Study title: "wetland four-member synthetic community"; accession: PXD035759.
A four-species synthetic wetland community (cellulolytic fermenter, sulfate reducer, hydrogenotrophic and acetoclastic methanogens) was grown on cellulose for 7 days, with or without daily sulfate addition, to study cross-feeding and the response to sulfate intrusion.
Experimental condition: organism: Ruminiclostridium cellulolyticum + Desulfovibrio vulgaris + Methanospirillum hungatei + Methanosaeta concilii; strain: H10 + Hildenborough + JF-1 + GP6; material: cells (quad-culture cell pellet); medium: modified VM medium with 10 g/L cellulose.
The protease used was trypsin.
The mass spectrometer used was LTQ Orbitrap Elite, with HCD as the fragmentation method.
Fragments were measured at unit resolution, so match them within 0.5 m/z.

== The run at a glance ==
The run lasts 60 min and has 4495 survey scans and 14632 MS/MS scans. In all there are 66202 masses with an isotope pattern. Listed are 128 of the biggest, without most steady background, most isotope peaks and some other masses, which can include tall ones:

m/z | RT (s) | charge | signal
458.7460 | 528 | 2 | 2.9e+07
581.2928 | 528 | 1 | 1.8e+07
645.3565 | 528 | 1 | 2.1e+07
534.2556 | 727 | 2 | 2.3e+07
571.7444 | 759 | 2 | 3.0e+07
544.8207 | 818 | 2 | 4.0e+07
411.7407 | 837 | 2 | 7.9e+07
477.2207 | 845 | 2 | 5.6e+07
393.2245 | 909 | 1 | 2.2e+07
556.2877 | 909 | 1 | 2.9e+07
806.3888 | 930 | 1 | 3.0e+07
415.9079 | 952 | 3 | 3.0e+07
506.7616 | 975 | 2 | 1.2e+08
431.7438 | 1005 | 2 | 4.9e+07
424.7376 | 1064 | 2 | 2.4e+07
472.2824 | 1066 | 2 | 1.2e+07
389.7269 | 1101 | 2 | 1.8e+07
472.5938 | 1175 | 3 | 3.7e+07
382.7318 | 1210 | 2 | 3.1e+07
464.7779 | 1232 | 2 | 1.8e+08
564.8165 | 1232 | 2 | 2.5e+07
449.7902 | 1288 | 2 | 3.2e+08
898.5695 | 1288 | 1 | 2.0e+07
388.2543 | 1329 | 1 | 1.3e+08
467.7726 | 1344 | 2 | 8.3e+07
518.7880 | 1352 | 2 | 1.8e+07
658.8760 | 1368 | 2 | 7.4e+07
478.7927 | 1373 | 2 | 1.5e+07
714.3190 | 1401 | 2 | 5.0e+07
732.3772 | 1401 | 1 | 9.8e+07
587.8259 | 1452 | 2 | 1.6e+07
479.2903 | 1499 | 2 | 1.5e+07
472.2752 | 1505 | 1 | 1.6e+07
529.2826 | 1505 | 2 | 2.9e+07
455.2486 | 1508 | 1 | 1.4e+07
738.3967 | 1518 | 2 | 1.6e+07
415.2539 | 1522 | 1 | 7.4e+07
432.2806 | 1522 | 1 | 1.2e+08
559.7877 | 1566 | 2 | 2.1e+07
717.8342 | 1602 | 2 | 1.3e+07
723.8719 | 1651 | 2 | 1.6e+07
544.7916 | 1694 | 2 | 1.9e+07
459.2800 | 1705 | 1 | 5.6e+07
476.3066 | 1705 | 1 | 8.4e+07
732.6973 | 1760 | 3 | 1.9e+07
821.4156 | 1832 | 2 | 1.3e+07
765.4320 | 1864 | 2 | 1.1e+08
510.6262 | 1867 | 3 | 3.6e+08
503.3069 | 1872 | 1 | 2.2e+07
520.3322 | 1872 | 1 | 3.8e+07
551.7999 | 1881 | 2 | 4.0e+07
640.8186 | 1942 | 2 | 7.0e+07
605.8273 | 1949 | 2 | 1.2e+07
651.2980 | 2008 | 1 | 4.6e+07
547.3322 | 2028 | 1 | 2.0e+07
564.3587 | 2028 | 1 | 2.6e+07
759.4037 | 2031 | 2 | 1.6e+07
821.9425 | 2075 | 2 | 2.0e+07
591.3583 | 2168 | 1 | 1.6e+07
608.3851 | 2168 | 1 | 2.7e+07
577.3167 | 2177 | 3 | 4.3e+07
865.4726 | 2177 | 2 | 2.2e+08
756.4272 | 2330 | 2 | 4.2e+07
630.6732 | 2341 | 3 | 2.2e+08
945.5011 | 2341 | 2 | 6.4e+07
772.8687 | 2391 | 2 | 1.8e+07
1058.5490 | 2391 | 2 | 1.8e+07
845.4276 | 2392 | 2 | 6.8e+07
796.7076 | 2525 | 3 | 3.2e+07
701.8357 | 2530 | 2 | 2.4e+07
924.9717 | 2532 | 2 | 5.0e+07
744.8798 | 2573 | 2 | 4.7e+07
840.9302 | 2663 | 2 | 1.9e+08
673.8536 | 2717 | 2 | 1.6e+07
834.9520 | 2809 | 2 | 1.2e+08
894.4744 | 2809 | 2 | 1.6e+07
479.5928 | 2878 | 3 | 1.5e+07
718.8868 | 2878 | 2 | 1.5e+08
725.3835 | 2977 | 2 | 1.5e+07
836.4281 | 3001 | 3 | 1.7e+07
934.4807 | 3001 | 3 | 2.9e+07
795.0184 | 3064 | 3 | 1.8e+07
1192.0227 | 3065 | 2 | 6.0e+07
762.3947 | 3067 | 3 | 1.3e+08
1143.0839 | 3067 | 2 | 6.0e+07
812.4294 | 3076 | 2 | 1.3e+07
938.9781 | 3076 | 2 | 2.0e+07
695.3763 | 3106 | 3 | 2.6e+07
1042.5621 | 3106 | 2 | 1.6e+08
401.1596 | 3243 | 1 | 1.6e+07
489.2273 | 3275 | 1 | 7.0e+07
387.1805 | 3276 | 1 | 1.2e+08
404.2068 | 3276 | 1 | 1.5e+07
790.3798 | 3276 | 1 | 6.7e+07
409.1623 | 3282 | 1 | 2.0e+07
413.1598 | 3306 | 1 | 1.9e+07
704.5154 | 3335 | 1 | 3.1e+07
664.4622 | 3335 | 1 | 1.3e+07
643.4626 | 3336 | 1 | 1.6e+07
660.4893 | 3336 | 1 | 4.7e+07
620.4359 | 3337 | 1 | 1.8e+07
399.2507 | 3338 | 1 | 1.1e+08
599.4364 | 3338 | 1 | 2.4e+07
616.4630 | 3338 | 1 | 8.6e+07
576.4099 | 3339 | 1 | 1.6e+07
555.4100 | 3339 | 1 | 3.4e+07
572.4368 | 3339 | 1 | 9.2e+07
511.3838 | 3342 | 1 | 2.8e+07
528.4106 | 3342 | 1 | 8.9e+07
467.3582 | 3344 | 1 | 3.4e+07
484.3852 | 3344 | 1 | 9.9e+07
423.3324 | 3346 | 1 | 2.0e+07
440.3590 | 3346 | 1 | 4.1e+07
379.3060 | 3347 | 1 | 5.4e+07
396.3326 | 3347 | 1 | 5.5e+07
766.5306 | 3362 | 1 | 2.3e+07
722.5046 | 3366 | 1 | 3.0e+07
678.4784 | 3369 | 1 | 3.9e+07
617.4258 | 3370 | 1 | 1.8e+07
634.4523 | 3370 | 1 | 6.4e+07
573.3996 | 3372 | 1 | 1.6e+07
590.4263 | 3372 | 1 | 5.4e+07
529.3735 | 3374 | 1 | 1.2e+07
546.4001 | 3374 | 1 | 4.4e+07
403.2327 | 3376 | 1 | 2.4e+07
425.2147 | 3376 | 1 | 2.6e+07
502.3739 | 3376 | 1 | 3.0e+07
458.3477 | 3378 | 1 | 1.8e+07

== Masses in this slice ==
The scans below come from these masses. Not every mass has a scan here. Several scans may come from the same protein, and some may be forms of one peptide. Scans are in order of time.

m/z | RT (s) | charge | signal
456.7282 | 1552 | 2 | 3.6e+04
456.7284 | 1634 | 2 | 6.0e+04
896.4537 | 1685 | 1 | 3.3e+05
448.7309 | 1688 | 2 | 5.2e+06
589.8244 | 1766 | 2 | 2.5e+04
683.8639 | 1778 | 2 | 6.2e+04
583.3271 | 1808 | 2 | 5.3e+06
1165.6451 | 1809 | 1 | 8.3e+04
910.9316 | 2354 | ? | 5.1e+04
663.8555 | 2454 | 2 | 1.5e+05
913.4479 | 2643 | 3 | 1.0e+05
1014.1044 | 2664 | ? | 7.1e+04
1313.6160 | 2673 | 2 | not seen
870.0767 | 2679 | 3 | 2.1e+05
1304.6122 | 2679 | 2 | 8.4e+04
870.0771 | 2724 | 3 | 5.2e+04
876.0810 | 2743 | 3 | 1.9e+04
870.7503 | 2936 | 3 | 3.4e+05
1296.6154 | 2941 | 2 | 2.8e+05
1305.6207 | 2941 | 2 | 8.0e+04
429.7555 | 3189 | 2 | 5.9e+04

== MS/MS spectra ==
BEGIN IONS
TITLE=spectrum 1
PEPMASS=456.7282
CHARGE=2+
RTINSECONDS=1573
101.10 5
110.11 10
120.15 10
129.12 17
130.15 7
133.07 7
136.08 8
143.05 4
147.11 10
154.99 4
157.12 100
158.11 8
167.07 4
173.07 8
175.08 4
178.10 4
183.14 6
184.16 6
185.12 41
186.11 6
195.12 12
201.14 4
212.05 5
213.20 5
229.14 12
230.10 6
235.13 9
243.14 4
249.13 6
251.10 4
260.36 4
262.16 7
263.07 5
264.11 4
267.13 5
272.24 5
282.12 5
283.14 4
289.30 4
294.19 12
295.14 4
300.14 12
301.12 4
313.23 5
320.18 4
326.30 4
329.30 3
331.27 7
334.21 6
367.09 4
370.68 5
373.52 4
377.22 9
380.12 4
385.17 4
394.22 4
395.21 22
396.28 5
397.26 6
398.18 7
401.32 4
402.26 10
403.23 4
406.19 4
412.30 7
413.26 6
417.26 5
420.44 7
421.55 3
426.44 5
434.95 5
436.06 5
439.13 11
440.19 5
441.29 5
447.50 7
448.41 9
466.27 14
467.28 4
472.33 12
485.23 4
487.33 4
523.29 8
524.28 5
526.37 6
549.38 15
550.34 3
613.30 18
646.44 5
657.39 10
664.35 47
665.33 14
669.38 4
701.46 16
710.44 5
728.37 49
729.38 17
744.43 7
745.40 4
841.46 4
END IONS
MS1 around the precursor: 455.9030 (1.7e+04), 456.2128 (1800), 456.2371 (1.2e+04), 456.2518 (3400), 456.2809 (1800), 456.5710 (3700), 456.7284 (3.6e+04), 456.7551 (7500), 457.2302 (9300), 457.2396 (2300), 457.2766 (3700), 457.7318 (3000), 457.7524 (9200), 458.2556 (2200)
Interpreted peaks:
imm(F): 120.15
y_1-H2O: 129.12
y_1: 147.11
a_2: 157.12
b_2-H2O: 167.07
b_2: 185.12
a_3: 272.24
b_3-H2O: 282.12
y_2: 294.19
b_3: 300.14
y_3-H2O: 377.22
y_3: 395.21
y_3 13C: 396.28
y_4: 466.27
y_4 13C: 467.28
y_5: 613.30
y_6: 728.37
y_6 13C: 729.38
y_7: 841.46
Proposed peptide: ALDFATM[Oxidation]K
Assignment confidence: 0.99

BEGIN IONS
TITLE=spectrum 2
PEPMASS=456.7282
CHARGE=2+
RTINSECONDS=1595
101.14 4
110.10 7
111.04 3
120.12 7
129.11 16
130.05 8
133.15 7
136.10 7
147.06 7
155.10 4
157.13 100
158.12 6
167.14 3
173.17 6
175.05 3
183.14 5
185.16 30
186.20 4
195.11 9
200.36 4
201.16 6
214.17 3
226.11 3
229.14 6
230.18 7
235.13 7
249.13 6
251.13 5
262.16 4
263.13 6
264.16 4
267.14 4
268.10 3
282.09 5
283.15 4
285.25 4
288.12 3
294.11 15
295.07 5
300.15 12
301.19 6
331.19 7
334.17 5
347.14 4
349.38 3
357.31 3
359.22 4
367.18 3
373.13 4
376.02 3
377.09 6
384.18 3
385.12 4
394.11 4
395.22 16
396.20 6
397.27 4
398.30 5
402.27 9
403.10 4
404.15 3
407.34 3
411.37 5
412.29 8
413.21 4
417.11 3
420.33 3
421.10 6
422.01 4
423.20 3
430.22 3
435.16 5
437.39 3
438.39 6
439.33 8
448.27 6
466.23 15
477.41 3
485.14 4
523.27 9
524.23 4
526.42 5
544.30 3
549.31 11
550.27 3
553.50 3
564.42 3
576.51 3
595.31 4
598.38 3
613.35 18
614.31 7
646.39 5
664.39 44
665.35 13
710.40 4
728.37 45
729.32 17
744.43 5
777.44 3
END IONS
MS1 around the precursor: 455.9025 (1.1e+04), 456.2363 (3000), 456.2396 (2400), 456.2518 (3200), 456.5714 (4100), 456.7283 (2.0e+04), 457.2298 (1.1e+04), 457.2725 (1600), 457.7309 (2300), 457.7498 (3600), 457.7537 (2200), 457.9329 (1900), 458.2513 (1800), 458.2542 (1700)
Same precursor as scan 1 and at about the same time. Recurring here: scan 1's b_2, b_3, y_1, y_2, y_3, y_4, y_5 and y_6.
Interpreted peaks:
imm(F): 120.12
y_1-H2O: 129.11
y_1: 147.06
a_2: 157.13
b_2-H2O: 167.14
b_2: 185.16
y_2: 294.11
b_3: 300.15
y_3: 395.22
y_7-H2O++: 412.29
y_4: 466.23
y_5-H2O: 595.31
y_5: 613.35
y_5 13C: 614.31
y_6: 728.37
y_6 13C: 729.32
Proposed peptide: ALDFATM[Oxidation]K
Assignment confidence: 0.99

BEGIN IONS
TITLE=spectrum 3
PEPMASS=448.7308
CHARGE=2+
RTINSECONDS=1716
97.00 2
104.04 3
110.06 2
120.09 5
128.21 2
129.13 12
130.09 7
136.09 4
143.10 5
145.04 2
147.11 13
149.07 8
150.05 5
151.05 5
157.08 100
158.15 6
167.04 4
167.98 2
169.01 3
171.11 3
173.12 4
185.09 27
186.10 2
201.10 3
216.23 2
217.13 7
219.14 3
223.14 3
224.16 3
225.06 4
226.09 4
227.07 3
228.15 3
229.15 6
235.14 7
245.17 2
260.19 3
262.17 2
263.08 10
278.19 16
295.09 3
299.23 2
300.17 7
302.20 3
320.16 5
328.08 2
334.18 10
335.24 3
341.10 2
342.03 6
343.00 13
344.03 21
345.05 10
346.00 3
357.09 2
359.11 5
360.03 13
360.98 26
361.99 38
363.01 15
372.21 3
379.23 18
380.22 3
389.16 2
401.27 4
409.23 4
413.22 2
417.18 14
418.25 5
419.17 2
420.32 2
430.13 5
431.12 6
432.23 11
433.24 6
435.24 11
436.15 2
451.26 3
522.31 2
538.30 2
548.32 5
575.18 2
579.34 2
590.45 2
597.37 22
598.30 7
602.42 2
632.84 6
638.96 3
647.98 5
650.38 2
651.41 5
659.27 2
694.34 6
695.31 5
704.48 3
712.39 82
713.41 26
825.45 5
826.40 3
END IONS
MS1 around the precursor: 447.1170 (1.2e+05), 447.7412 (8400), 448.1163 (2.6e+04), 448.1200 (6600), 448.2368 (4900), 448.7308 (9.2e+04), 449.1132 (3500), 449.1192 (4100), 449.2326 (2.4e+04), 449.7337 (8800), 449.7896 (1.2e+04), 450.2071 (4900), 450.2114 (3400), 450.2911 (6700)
Compared with scan 1, this peptide measures about 15.99 Da lighter. The peaks in common include that scan's b_2, b_3 and y_1. Shifted by that mass: scan 1's y_2 to 278.19, y_3 to 379.23, y_5 to 597.37, y_6 to 712.39, y_7 to 825.45.
Interpreted peaks:
imm(M): 104.04
imm(F): 120.09
y_1-H2O: 129.13
y_1: 147.11
a_2: 157.08
b_2: 185.09
y_2-H2O: 260.19
y_2: 278.19
b_3: 300.17
y_3: 379.23
y_3 13C: 380.22
y_4-H2O: 432.23
y_5-H2O: 579.34
y_5: 597.37
y_5 13C: 598.30
y_6-H2O: 694.34
y_6: 712.39
y_6 13C: 713.41
y_7: 825.45
y_7 13C: 826.40
Proposed peptide: ALDFATMK
Assignment confidence: 0.99

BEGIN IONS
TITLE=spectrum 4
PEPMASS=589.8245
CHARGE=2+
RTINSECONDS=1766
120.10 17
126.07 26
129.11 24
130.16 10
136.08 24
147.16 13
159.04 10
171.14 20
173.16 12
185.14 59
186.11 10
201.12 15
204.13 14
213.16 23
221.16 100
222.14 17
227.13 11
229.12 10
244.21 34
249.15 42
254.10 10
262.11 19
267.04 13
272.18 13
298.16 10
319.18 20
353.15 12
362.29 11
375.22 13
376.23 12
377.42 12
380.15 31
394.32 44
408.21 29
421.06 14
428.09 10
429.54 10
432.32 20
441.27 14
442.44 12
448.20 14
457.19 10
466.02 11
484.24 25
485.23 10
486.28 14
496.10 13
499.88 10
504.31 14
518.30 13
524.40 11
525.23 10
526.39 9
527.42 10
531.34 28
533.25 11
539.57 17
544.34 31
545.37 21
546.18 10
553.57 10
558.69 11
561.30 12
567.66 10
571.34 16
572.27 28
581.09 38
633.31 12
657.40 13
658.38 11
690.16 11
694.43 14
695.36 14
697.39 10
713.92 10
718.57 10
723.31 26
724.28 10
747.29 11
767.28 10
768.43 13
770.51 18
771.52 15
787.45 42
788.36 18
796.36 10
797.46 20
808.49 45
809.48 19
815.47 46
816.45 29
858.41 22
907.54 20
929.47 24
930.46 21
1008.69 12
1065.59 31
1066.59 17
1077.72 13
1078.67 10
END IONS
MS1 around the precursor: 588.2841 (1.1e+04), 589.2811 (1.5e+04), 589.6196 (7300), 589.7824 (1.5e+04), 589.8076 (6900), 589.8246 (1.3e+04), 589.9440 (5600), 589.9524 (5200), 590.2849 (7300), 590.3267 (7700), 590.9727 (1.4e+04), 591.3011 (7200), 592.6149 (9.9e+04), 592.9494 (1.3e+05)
Interpreted peaks:
y_1-H2O: 129.11
imm(Y): 136.08
y_1: 147.16
b_2: 171.14
y_2: 204.13
a_3: 244.21
b_3-H2O: 254.10
b_3: 272.18
y_3: 319.18
b_4-H2O: 353.15
y_4: 432.32
y_5: 531.34
precursor-H2O++: 581.09
y_6: 694.43
b_7: 747.29
y_7: 808.49
y_7 13C: 809.48
y_8: 907.54
y_9: 1008.69
y_10: 1065.59
y_10 13C: 1066.59
Proposed peptide: IGTVNYVLDGK
Assignment confidence: 0.99

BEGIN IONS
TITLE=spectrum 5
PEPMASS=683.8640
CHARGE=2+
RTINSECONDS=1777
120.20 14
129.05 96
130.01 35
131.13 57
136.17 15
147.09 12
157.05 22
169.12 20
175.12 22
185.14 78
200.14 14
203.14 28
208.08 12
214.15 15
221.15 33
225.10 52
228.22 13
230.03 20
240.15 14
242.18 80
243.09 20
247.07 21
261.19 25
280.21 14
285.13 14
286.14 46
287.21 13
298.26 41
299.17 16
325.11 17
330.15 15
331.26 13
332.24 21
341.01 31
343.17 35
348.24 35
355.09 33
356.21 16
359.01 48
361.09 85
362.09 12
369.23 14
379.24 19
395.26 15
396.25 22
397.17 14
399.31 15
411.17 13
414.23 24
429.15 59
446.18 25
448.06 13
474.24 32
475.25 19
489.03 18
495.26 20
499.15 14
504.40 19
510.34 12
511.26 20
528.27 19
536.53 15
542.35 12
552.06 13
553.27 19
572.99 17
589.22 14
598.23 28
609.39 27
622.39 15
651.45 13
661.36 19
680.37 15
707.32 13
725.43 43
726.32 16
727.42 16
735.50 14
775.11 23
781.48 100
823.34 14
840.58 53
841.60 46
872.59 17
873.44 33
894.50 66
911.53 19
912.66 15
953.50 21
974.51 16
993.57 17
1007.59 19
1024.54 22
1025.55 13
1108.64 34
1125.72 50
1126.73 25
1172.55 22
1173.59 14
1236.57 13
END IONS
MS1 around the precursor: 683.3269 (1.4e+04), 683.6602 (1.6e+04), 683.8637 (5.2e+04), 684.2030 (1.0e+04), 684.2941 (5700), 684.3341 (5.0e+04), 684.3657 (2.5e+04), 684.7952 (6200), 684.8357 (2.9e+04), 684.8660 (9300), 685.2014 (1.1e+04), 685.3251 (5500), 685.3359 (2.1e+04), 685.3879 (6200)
Interpreted peaks:
imm(Y): 136.17
y_2-NH3: 203.14
a_2: 214.15
b_2-NH3: 225.10
b_2: 242.18
b_3-H2O: 325.11
b_3: 343.17
y_3: 348.24
b_4-H2O: 396.25
b_4: 414.23
b_5-NH3: 510.34
y_4: 511.26
y_5: 598.23
b_6-H2O: 622.39
y_6: 727.42
y_7: 840.58
y_8: 953.50
y_9-NH3: 1007.59
y_9: 1024.54
y_9 13C: 1025.55
y_10: 1125.72
y_10 13C: 1126.73
Proposed peptide: LQTAILESYKNS
Assignment confidence: 0.99

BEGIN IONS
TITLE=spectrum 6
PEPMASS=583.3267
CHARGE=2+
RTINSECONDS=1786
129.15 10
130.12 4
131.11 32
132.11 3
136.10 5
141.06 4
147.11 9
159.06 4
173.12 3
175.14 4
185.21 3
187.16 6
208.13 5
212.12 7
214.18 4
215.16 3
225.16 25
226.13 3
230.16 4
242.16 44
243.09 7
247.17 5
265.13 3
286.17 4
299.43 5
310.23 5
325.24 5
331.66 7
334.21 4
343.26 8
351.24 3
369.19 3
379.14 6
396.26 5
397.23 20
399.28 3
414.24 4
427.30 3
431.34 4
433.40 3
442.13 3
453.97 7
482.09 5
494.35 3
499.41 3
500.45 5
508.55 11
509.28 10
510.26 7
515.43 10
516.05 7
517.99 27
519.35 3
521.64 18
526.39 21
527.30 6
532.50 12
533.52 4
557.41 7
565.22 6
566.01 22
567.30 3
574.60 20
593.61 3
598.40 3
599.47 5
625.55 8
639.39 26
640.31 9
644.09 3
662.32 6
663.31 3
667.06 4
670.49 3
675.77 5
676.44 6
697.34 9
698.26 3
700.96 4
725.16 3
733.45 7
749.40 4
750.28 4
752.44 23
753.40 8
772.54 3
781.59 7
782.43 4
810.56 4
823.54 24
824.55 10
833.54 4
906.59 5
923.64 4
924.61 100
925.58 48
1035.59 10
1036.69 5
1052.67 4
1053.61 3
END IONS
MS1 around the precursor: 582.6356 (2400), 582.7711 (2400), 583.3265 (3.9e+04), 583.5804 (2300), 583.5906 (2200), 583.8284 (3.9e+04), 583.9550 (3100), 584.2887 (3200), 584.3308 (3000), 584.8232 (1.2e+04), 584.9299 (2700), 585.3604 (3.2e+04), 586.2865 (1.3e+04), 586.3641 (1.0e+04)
Against scan 5, the neutral mass is about 201.07 Da lighter. Recurring here: that scan's b_2, b_3 and b_4. Shifted by that mass: scan 5's y_3 to 147.11 (y_1 here), y_4 to 310.23 (y_2 here), y_6 to 526.39 (y_4 here), y_7 to 639.39 (y_5 here), y_8 to 752.44 (y_6 here).
Interpreted peaks:
y_1-H2O: 129.15
imm(Y): 136.10
y_1: 147.11
a_2: 214.18
b_2-NH3: 225.16
b_2: 242.16
y_2: 310.23
b_3-H2O: 325.24
b_3: 343.26
b_4-H2O: 396.26
y_3 or b_4-NH3: 397.23
b_4: 414.24
b_5-H2O or y_4-NH3: 509.28
y_9-H2O++: 517.99
y_4: 526.39
precursor-H2O++: 574.60
y_5: 639.39
y_5 13C: 640.31
y_6: 752.44
y_6 13C: 753.40
y_7: 823.54
y_7 13C: 824.55
y_8-H2O: 906.59
y_8: 924.61
y_8 13C: 925.58
y_9-NH3: 1035.59
y_9-NH3 13C: 1036.69
y_9: 1052.67
y_9 13C: 1053.61
Proposed peptide: LQTAILESYK
Assignment confidence: 0.99

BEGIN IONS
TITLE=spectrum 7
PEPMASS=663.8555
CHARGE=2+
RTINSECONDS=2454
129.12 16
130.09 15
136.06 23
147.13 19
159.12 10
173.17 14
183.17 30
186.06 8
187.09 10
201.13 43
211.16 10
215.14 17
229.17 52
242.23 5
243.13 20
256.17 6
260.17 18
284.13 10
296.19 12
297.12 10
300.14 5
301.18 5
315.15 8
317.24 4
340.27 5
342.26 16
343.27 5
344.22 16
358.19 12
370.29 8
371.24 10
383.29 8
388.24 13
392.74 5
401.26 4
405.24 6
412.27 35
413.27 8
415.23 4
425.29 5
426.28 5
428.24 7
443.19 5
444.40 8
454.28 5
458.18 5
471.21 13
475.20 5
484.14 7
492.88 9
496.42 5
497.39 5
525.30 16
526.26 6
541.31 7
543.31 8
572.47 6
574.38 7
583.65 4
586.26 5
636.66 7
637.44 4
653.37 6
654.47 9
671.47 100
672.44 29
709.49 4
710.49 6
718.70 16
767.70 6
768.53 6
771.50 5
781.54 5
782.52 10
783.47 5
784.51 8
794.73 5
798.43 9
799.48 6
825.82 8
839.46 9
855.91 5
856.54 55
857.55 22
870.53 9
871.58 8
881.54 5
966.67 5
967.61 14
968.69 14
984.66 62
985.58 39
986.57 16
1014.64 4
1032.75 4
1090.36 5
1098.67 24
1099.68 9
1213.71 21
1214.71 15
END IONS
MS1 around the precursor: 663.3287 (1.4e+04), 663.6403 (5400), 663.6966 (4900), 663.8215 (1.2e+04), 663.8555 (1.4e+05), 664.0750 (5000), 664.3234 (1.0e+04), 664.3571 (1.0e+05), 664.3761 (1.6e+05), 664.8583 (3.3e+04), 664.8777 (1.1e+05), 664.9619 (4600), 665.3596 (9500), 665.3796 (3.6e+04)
Interpreted peaks:
y_1-H2O: 129.12
y_1: 147.13
imm(W): 159.12
a_2: 201.13
b_2-H2O: 211.16
b_2: 229.17
y_2-H2O: 242.23
y_2: 260.17
b_3: 342.26
y_3-H2O: 370.29
y_3-NH3: 371.24
y_3: 388.24
b_4: 471.21
y_4: 574.38
y_5-NH3: 654.47
y_5: 671.47
y_5 13C: 672.44
y_6-H2O: 781.54
y_6-NH3: 782.52
y_6-NH3 13C: 783.47
y_7-NH3: 839.46
y_7: 856.54
y_7 13C: 857.55
y_8-H2O: 967.61
y_8: 985.58
y_8 13C: 986.57
y_9: 1098.67
y_9 13C: 1099.68
y_10: 1213.71
y_10 13C: 1214.71
Proposed peptide: IDLEGQPWQLK
Assignment confidence: 0.99

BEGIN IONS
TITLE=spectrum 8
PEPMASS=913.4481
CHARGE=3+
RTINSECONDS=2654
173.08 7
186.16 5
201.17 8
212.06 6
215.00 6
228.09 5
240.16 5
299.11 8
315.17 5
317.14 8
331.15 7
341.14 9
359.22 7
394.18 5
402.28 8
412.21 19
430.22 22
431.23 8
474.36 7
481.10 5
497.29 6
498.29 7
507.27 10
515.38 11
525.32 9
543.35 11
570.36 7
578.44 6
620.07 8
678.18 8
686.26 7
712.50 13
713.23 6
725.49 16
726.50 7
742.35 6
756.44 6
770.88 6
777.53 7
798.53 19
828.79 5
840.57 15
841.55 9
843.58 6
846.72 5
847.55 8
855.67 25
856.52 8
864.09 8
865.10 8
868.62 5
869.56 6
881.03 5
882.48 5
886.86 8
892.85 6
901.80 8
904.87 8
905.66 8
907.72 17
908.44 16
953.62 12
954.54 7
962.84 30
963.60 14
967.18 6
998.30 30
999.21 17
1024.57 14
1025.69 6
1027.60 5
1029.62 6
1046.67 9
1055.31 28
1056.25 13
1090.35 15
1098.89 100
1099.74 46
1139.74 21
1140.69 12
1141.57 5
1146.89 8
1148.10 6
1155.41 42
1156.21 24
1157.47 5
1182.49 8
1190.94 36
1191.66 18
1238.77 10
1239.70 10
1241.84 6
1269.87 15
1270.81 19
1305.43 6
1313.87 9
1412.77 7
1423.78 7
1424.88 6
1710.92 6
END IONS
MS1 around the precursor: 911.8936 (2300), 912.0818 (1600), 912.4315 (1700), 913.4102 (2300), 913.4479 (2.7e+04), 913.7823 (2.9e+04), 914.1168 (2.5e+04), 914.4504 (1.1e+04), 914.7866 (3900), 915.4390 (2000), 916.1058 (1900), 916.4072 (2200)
Interpreted peaks:
b_2: 201.17
b_3-H2O: 240.16
b_4-H2O: 341.14
b_4: 359.22
b_5-H2O: 412.21
b_5: 430.22
b_5 13C: 431.23
y_4: 507.27
a_6 or b_11++: 515.38
b_6-H2O: 525.32
b_6: 543.35
y_10++: 570.36
y_5: 578.44
y_11++: 620.07
y_13++: 712.50
y_6: 725.49
y_15++ or b_9-NH3: 798.53
y_7: 840.57
y_7 13C: 841.55
y_16++: 855.67
y_17++: 904.87
precursor-H2O+++: 907.72
y_8: 953.62
y_8 13C: 954.54
y_18++: 962.84
y_19++: 998.30
y_9: 1024.57
y_9 13C: 1025.69
b_11: 1029.62
y_20++: 1055.31
y_21++: 1098.89
y_10: 1139.74
y_10 13C: 1140.69
y_22++: 1155.41
y_23++: 1190.94
y_11: 1238.77
y_25++: 1269.87
y_13: 1423.78
y_13 13C: 1424.88
Proposed peptide: LSGTALSNADVNGDGQVDALDFATMKK
Assignment confidence: 0.99

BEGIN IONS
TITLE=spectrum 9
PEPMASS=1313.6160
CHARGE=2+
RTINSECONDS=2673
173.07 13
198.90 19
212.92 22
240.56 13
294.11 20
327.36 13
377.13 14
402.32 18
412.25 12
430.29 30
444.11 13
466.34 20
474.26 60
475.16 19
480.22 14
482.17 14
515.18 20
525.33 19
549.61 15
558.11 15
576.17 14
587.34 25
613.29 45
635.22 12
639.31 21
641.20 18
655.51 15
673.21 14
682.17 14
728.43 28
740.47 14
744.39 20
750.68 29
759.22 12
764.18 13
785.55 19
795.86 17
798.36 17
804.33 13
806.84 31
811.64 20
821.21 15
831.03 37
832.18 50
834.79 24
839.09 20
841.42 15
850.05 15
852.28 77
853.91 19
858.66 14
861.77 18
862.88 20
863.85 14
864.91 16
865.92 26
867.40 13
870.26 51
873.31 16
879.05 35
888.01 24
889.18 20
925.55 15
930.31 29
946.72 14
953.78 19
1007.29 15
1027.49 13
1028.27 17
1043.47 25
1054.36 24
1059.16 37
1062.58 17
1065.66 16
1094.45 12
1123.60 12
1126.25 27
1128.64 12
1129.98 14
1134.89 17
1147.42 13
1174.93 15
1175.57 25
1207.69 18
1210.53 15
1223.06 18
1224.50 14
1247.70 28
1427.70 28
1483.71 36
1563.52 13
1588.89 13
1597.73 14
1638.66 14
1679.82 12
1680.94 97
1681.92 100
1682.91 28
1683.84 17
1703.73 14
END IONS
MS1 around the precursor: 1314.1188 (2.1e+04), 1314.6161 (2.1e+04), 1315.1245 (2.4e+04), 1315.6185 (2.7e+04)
Against scan 1, this peptide measures about 1713.78 Da heavier. Shared peaks include scan 1's y_2, y_4, y_5, y_6 and y_7.
Interpreted peaks:
a_2: 173.07
y_2: 294.11
y_3-H2O: 377.13
a_5: 402.32
b_5-H2O: 412.25
b_5: 430.29
y_4: 466.34
b_6-H2O: 525.33
y_5: 613.29
y_6: 728.43
b_8: 744.39
b_9-NH3: 798.36
y_7: 841.42
b_10: 930.31
y_9: 1027.49
y_14: 1483.71
y_15: 1597.73
Proposed peptide: LSGTALSNADVNGDGQVDALDFATM[Oxidation]K
Assignment confidence: 0.99

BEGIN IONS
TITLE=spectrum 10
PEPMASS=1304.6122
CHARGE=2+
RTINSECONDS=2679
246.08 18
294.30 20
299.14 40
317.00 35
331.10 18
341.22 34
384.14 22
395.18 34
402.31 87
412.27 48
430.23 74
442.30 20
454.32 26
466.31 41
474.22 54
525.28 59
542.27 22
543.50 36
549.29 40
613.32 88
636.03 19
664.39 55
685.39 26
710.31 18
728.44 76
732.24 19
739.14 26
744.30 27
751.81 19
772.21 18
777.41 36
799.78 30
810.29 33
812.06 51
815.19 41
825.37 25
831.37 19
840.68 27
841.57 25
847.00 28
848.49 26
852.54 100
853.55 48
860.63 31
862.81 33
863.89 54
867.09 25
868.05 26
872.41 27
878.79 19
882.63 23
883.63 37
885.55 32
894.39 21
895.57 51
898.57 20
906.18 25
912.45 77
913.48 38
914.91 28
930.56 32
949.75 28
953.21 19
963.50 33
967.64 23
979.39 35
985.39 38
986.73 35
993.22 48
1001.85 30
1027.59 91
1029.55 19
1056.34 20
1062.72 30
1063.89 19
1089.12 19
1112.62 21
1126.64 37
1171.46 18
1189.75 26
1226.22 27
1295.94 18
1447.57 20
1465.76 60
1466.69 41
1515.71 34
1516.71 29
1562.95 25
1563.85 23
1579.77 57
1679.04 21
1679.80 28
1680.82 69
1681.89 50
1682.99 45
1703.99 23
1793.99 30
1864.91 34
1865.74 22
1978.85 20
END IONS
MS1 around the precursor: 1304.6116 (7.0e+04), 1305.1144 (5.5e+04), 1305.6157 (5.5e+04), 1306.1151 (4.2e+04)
Relative to scan 9, this peptide measures about 18.01 Da lighter. Recurring here: that scan's b_5, b_8, b_10, y_2, y_4, y_5, y_6 and y_9. Shifted by that mass: scan 9's y_14 to 1465.76, y_15 to 1579.77.
Interpreted peaks:
y_2: 294.30
b_4-H2O: 341.22
y_3: 395.18
b_5-H2O: 412.27
b_5: 430.23
y_4: 466.31
b_6-H2O: 525.28
b_6: 543.50
y_5: 613.32
y_6-H2O: 710.31
y_6: 728.44
b_8: 744.30
y_8: 912.45
y_8 13C: 913.48
b_10: 930.56
y_9: 1027.59
b_11: 1029.55
y_10: 1126.64
precursor-H2O++: 1295.94
y_14: 1465.76
y_14 13C: 1466.69
y_15: 1579.77
y_16 or b_18-H2O: 1679.04
b_18-NH3: 1679.80
y_17: 1793.99
y_18: 1864.91
y_18 13C: 1865.74
y_19: 1978.85
Proposed peptide: LSGTALSNADVNGD[Dehydrated]GQVDALDFATM[Oxidation]K
Assignment confidence: 0.85

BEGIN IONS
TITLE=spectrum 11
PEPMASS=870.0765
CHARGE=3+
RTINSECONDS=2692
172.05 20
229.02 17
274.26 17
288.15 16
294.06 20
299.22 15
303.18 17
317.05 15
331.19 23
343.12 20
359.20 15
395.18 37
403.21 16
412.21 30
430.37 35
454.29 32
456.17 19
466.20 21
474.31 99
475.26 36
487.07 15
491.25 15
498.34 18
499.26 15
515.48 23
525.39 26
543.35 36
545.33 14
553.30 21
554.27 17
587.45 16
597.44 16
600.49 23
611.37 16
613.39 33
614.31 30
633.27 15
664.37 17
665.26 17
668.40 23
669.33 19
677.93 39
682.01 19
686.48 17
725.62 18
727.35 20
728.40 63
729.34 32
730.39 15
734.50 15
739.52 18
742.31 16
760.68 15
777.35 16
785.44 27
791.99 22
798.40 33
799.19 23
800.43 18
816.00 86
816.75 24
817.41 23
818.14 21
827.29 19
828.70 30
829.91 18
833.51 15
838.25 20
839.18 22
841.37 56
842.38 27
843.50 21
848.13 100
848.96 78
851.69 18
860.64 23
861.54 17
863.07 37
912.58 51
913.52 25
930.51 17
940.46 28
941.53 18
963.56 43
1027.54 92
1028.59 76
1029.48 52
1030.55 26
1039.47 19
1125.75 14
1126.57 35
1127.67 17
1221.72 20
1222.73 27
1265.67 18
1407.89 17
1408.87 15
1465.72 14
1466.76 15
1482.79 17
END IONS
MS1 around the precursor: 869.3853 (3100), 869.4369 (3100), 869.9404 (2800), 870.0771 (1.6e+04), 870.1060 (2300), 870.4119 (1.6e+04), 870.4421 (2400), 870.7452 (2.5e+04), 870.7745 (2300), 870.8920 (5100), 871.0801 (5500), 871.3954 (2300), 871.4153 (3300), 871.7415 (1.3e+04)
Interpreted peaks: no assignments
Proposed peptide: unassigned

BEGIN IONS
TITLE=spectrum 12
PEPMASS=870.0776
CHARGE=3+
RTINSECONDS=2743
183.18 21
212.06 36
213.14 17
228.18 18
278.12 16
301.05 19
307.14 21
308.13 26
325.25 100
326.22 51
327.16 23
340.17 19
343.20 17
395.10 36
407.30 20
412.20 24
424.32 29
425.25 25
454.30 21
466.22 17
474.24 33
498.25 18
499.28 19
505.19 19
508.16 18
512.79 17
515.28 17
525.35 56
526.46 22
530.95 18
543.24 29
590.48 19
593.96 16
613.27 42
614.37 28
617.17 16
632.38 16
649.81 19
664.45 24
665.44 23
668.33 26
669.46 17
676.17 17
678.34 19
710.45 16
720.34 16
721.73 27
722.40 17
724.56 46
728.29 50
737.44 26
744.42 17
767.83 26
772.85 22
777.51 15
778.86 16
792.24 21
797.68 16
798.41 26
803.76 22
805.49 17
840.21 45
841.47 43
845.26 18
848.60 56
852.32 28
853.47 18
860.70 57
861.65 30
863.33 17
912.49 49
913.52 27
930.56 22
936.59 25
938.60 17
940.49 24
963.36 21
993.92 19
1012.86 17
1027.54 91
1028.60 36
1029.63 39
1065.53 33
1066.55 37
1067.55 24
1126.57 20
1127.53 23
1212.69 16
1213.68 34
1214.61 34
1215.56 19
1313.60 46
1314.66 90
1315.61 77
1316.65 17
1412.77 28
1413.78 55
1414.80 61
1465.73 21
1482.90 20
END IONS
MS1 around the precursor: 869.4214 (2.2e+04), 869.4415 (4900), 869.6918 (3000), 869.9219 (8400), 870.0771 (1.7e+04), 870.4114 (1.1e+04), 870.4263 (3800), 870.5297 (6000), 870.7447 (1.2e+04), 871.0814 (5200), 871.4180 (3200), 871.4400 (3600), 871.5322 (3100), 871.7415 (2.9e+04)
The same neutral mass as scan 10, in a different charge state. Recurring here: scan 10's y_3, y_4, y_5, y_6, y_8, y_9, y_10 and y_14.
Interpreted peaks:
b_2-H2O: 183.18
y_3: 395.10
y_4: 466.22
b_6-H2O: 525.35
b_6-H2O 13C: 526.46
b_6: 543.24
y_5: 613.27
y_6-H2O: 710.45
y_6: 728.29
b_8: 744.42
b_9-NH3: 798.41
y_16++: 840.21
y_7: 841.47
y_8: 912.49
y_8 13C: 913.52
b_10: 930.56
y_9: 1027.54
y_9 13C: 1028.60
b_11: 1029.63
y_10: 1126.57
y_14: 1465.73
b_16: 1482.90
Proposed peptide: LSGTALSNADVNGD[Dehydrated]GQVDALDFATM[Oxidation]K
Assignment confidence: 0.80

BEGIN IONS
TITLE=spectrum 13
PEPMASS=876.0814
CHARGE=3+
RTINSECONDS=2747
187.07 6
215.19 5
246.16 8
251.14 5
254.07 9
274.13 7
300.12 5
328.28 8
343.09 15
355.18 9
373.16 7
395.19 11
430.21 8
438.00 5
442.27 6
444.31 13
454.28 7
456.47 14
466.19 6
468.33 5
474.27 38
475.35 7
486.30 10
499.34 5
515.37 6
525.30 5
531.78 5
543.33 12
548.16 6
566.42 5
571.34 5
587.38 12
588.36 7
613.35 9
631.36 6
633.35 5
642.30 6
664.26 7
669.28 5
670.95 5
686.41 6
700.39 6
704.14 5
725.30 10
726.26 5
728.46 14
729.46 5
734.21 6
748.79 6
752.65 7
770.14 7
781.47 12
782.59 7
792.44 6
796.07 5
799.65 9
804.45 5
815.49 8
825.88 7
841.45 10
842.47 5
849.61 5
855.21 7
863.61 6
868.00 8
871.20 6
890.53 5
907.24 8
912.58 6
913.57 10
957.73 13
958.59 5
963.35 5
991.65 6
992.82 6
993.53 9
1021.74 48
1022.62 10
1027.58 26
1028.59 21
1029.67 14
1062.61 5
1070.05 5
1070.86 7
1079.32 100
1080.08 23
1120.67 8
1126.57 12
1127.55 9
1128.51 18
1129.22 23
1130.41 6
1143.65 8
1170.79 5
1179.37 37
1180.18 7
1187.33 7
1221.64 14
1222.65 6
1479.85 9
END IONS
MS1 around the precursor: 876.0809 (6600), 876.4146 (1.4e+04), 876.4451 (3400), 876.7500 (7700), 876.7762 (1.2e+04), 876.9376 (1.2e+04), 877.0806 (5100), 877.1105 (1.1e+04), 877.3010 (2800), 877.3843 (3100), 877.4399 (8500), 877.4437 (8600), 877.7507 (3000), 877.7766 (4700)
Same neutral mass as scan 9, in a different charge state. Shared peaks include that scan's b_5, y_4, y_5, y_6, y_7 and y_9.
Interpreted peaks:
y_3: 395.19
b_5: 430.21
y_4: 466.19
b_6-H2O: 525.30
b_6: 543.33
y_5: 613.35
y_6: 728.46
y_6 13C: 729.46
y_15++: 799.65
b_9: 815.49
y_7: 841.45
y_7 13C: 842.47
y_8: 912.58
y_9: 1027.58
y_9 13C: 1028.59
y_10: 1126.57
y_10 13C: 1127.55
b_12: 1143.65
Proposed peptide: LSGTALSNADVNGDGQVDALDFATM[Oxidation]K
Assignment confidence: 0.90

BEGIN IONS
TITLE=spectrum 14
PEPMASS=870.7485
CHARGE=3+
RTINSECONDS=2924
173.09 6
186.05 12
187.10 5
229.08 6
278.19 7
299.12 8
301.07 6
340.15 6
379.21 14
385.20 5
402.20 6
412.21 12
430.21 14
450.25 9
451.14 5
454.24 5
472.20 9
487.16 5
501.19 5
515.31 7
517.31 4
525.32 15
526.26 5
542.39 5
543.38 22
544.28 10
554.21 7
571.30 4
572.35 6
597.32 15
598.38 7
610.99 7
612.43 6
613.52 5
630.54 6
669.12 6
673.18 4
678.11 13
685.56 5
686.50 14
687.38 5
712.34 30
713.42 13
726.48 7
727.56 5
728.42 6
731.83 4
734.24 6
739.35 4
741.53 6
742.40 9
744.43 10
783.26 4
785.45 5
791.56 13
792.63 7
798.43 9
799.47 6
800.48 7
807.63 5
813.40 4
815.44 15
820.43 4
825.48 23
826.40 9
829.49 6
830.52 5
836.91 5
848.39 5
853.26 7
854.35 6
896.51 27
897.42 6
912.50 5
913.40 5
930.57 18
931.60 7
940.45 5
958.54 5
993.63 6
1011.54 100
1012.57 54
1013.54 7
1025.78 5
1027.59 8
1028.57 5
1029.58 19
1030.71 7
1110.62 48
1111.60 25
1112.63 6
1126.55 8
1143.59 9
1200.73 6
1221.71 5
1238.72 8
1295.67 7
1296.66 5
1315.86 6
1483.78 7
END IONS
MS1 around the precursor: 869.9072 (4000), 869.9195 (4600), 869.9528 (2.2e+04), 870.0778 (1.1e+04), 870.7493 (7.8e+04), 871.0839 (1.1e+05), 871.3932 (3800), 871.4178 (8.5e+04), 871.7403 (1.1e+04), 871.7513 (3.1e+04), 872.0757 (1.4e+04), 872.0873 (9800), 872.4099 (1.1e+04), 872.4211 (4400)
Against scan 9, this peptide measures about 15.99 Da lighter. Shared peaks include scan 9's b_5, b_8 and b_10. Moved by the same mass: scan 9's y_2 to 278.19, y_4 to 450.25, y_5 to 597.32, y_6 to 712.34, y_7 to 825.48.
Interpreted peaks:
a_2: 173.09
y_2: 278.19
y_5++: 299.12
y_3: 379.21
b_5-H2O: 412.21
b_5: 430.21
y_4: 450.25
b_6-H2O: 525.32
b_6-H2O 13C: 526.26
b_6: 543.38
b_6 13C: 544.28
y_5: 597.32
y_5 13C: 598.38
b_7-H2O: 612.43
b_15-H2O++: 678.11
y_6: 712.34
y_6 13C: 713.42
b_8: 744.43
y_15++ or b_17-H2O++: 791.56
b_9-NH3: 798.43
b_9-NH3 13C: 799.47
b_17++: 800.48
b_9: 815.44
y_7: 825.48
y_7 13C: 826.40
y_8: 896.51
y_8 13C: 897.42
b_10-H2O: 912.50
b_10: 930.57
b_10 13C: 931.60
y_9: 1011.54
y_9 13C: 1012.57
b_11: 1029.58
b_11 13C: 1030.71
y_10: 1110.62
y_10 13C: 1111.60
b_12: 1143.59
b_13: 1200.73
y_11: 1238.72
y_12: 1295.67
y_12 13C: 1296.66
Proposed peptide: LSGTALSNADVNGDGQVDALDFATMK
Assignment confidence: 0.99

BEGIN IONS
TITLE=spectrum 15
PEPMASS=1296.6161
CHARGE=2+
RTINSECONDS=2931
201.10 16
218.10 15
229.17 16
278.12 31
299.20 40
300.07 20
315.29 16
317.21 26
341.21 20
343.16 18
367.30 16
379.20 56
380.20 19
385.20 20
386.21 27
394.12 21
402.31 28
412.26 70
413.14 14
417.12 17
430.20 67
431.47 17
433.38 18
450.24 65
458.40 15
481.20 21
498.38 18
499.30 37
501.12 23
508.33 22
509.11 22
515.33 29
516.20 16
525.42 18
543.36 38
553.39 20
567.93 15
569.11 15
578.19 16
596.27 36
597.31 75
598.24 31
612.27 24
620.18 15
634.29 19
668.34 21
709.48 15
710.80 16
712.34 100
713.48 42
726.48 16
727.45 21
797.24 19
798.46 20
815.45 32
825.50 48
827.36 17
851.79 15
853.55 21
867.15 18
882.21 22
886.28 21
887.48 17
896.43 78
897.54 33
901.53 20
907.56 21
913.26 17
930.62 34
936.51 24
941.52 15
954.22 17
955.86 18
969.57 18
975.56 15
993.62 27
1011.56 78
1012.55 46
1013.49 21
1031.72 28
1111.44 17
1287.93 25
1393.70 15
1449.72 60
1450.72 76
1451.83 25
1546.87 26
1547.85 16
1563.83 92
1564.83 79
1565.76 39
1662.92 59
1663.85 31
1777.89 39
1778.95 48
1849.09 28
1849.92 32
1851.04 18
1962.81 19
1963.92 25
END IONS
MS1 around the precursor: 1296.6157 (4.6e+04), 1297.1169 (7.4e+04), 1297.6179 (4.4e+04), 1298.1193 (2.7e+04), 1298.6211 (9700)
Interpreted peaks:
b_2: 201.10
y_2: 278.12
b_4-H2O: 341.21
y_3: 379.20
y_3 13C: 380.20
a_5: 402.31
b_5-H2O: 412.26
b_5-H2O 13C: 413.14
b_5: 430.20
y_4: 450.24
a_6: 515.33
b_6-H2O: 525.42
b_6: 543.36
y_5: 597.31
y_5 13C: 598.24
y_6: 712.34
y_6 13C: 713.48
b_8-H2O: 726.48
b_8-NH3: 727.45
b_9-NH3: 798.46
b_9: 815.45
y_7: 825.50
y_8: 896.43
y_8 13C: 897.54
b_10: 930.62
y_9: 1011.56
y_9 13C: 1012.55
precursor-H2O++: 1287.93
y_14: 1449.72
y_15: 1563.83
y_15 13C: 1564.83
y_16: 1662.92
y_16 13C: 1663.85
y_17: 1777.89
y_17 13C: 1778.95
y_19: 1962.81
y_19 13C: 1963.92
Proposed peptide: LSGTALSNADVNGD[Dehydrated]GQVDALDFATMK
Assignment confidence: 0.45
Close rivals: LSGTALSNADVNGDGQVD[Dehydrated]ALDFATMK (prob. 0.40)
The fragments leave the site open.

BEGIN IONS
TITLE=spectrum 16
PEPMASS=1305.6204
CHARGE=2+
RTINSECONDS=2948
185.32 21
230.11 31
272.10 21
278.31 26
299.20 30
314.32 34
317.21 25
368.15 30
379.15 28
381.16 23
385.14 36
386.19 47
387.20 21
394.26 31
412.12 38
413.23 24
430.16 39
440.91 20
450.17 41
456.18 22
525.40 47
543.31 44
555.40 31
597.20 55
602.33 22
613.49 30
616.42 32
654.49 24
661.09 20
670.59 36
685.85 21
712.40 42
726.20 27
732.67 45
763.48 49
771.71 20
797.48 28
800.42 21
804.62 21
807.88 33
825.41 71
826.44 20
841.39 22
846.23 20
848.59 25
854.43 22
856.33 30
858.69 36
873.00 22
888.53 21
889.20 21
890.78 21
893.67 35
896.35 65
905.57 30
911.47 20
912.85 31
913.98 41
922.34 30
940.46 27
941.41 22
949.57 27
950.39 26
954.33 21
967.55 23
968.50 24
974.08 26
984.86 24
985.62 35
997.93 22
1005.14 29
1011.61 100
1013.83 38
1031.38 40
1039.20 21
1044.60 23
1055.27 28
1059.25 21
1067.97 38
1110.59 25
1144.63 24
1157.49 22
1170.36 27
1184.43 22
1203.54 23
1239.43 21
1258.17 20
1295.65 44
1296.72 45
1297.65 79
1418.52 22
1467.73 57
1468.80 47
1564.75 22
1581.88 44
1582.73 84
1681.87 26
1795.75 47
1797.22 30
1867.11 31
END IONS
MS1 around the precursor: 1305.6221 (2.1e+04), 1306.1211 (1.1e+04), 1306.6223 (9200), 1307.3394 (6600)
The same neutral mass as scan 14, in a different charge state and at about the same time. The peaks in common include that scan's y_4, y_5, y_6, y_7, y_8, y_9, y_10 and y_12.
Interpreted peaks:
a_3: 230.11
y_2: 278.31
y_3: 379.15
b_5-H2O: 412.12
b_5: 430.16
y_4: 450.17
b_6-H2O: 525.40
b_6: 543.31
y_5: 597.20
a_7: 602.33
y_6: 712.40
b_9-H2O: 797.48
y_7: 825.41
y_7 13C: 826.44
y_8: 896.35
y_9: 1011.61
y_10: 1110.59
y_12: 1295.65
precursor-H2O++: 1296.72
y_14: 1467.73
y_14 13C: 1468.80
y_15-NH3: 1564.75
y_15: 1581.88
y_17: 1795.75
y_18: 1867.11
Proposed peptide: LSGTALSNADVNGDGQVDALDFATMK
Assignment confidence: 0.99

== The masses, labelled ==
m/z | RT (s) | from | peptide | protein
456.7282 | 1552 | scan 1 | ALDFATM[Oxidation]K | Endo-1,4-beta-xylanase (B8I7X1)
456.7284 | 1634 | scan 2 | ALDFATM[Oxidation]K | Endo-1,4-beta-xylanase (B8I7X1)
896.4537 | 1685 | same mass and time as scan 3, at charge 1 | ALDFATMK | Endo-1,4-beta-xylanase (B8I7X1)
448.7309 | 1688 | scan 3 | ALDFATMK | Endo-1,4-beta-xylanase (B8I7X1)
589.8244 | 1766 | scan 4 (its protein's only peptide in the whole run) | IGTVNYVLDGK | serine-type D-Ala-D-Ala carboxypeptidase (B8I6H7) (rests on one peptide)
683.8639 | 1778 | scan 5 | LQTAILESYKNS | spoVG
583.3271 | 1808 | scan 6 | LQTAILESYK | spoVG
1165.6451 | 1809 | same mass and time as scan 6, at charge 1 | LQTAILESYK | spoVG
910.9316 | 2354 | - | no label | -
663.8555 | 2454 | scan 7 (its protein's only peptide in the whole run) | IDLEGQPWQLK | Stage 0 sporulation protein A homolog (B8I397) (rests on one peptide)
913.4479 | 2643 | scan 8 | LSGTALSNADVNGDGQVDALDFATMKK | Endo-1,4-beta-xylanase (B8I7X1)
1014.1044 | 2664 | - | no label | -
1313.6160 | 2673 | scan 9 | LSGTALSNADVNGDGQVDALDFATM[Oxidation]K | Endo-1,4-beta-xylanase (B8I7X1)
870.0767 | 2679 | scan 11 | no label | -
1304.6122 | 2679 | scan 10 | LSGTALSNADVNGD[Dehydrated]GQVDALDFATM[Oxidation]K | Endo-1,4-beta-xylanase (B8I7X1)
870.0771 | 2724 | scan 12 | LSGTALSNADVNGD[Dehydrated]GQVDALDFATM[Oxidation]K (uncertain) | Endo-1,4-beta-xylanase (B8I7X1), if the peptide is right
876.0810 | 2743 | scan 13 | LSGTALSNADVNGDGQVDALDFATM[Oxidation]K | Endo-1,4-beta-xylanase (B8I7X1)
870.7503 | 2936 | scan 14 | LSGTALSNADVNGDGQVDALDFATMK | Endo-1,4-beta-xylanase (B8I7X1)
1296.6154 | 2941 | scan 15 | LSGTALSNADVNGD[Dehydrated]GQVDALDFATMK (site uncertain) | Endo-1,4-beta-xylanase (B8I7X1)
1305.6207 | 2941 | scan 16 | LSGTALSNADVNGDGQVDALDFATMK | Endo-1,4-beta-xylanase (B8I7X1)
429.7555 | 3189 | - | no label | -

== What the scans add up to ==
- Scans 1, 2, 3, 8, 9, 10, 13, 14, 15 and 16: 3 peptides of Endo-1,4-beta-xylanase (Ccel_0750, B8I7X1). These scans cover residues 263-289 of its 298 residues. Scan 12 may belong here too.
- Scans 5 and 6: 2 peptides of Putative septation protein SpoVG (spoVG, B8I060). These scans cover residues 72-83 of its 83 residues.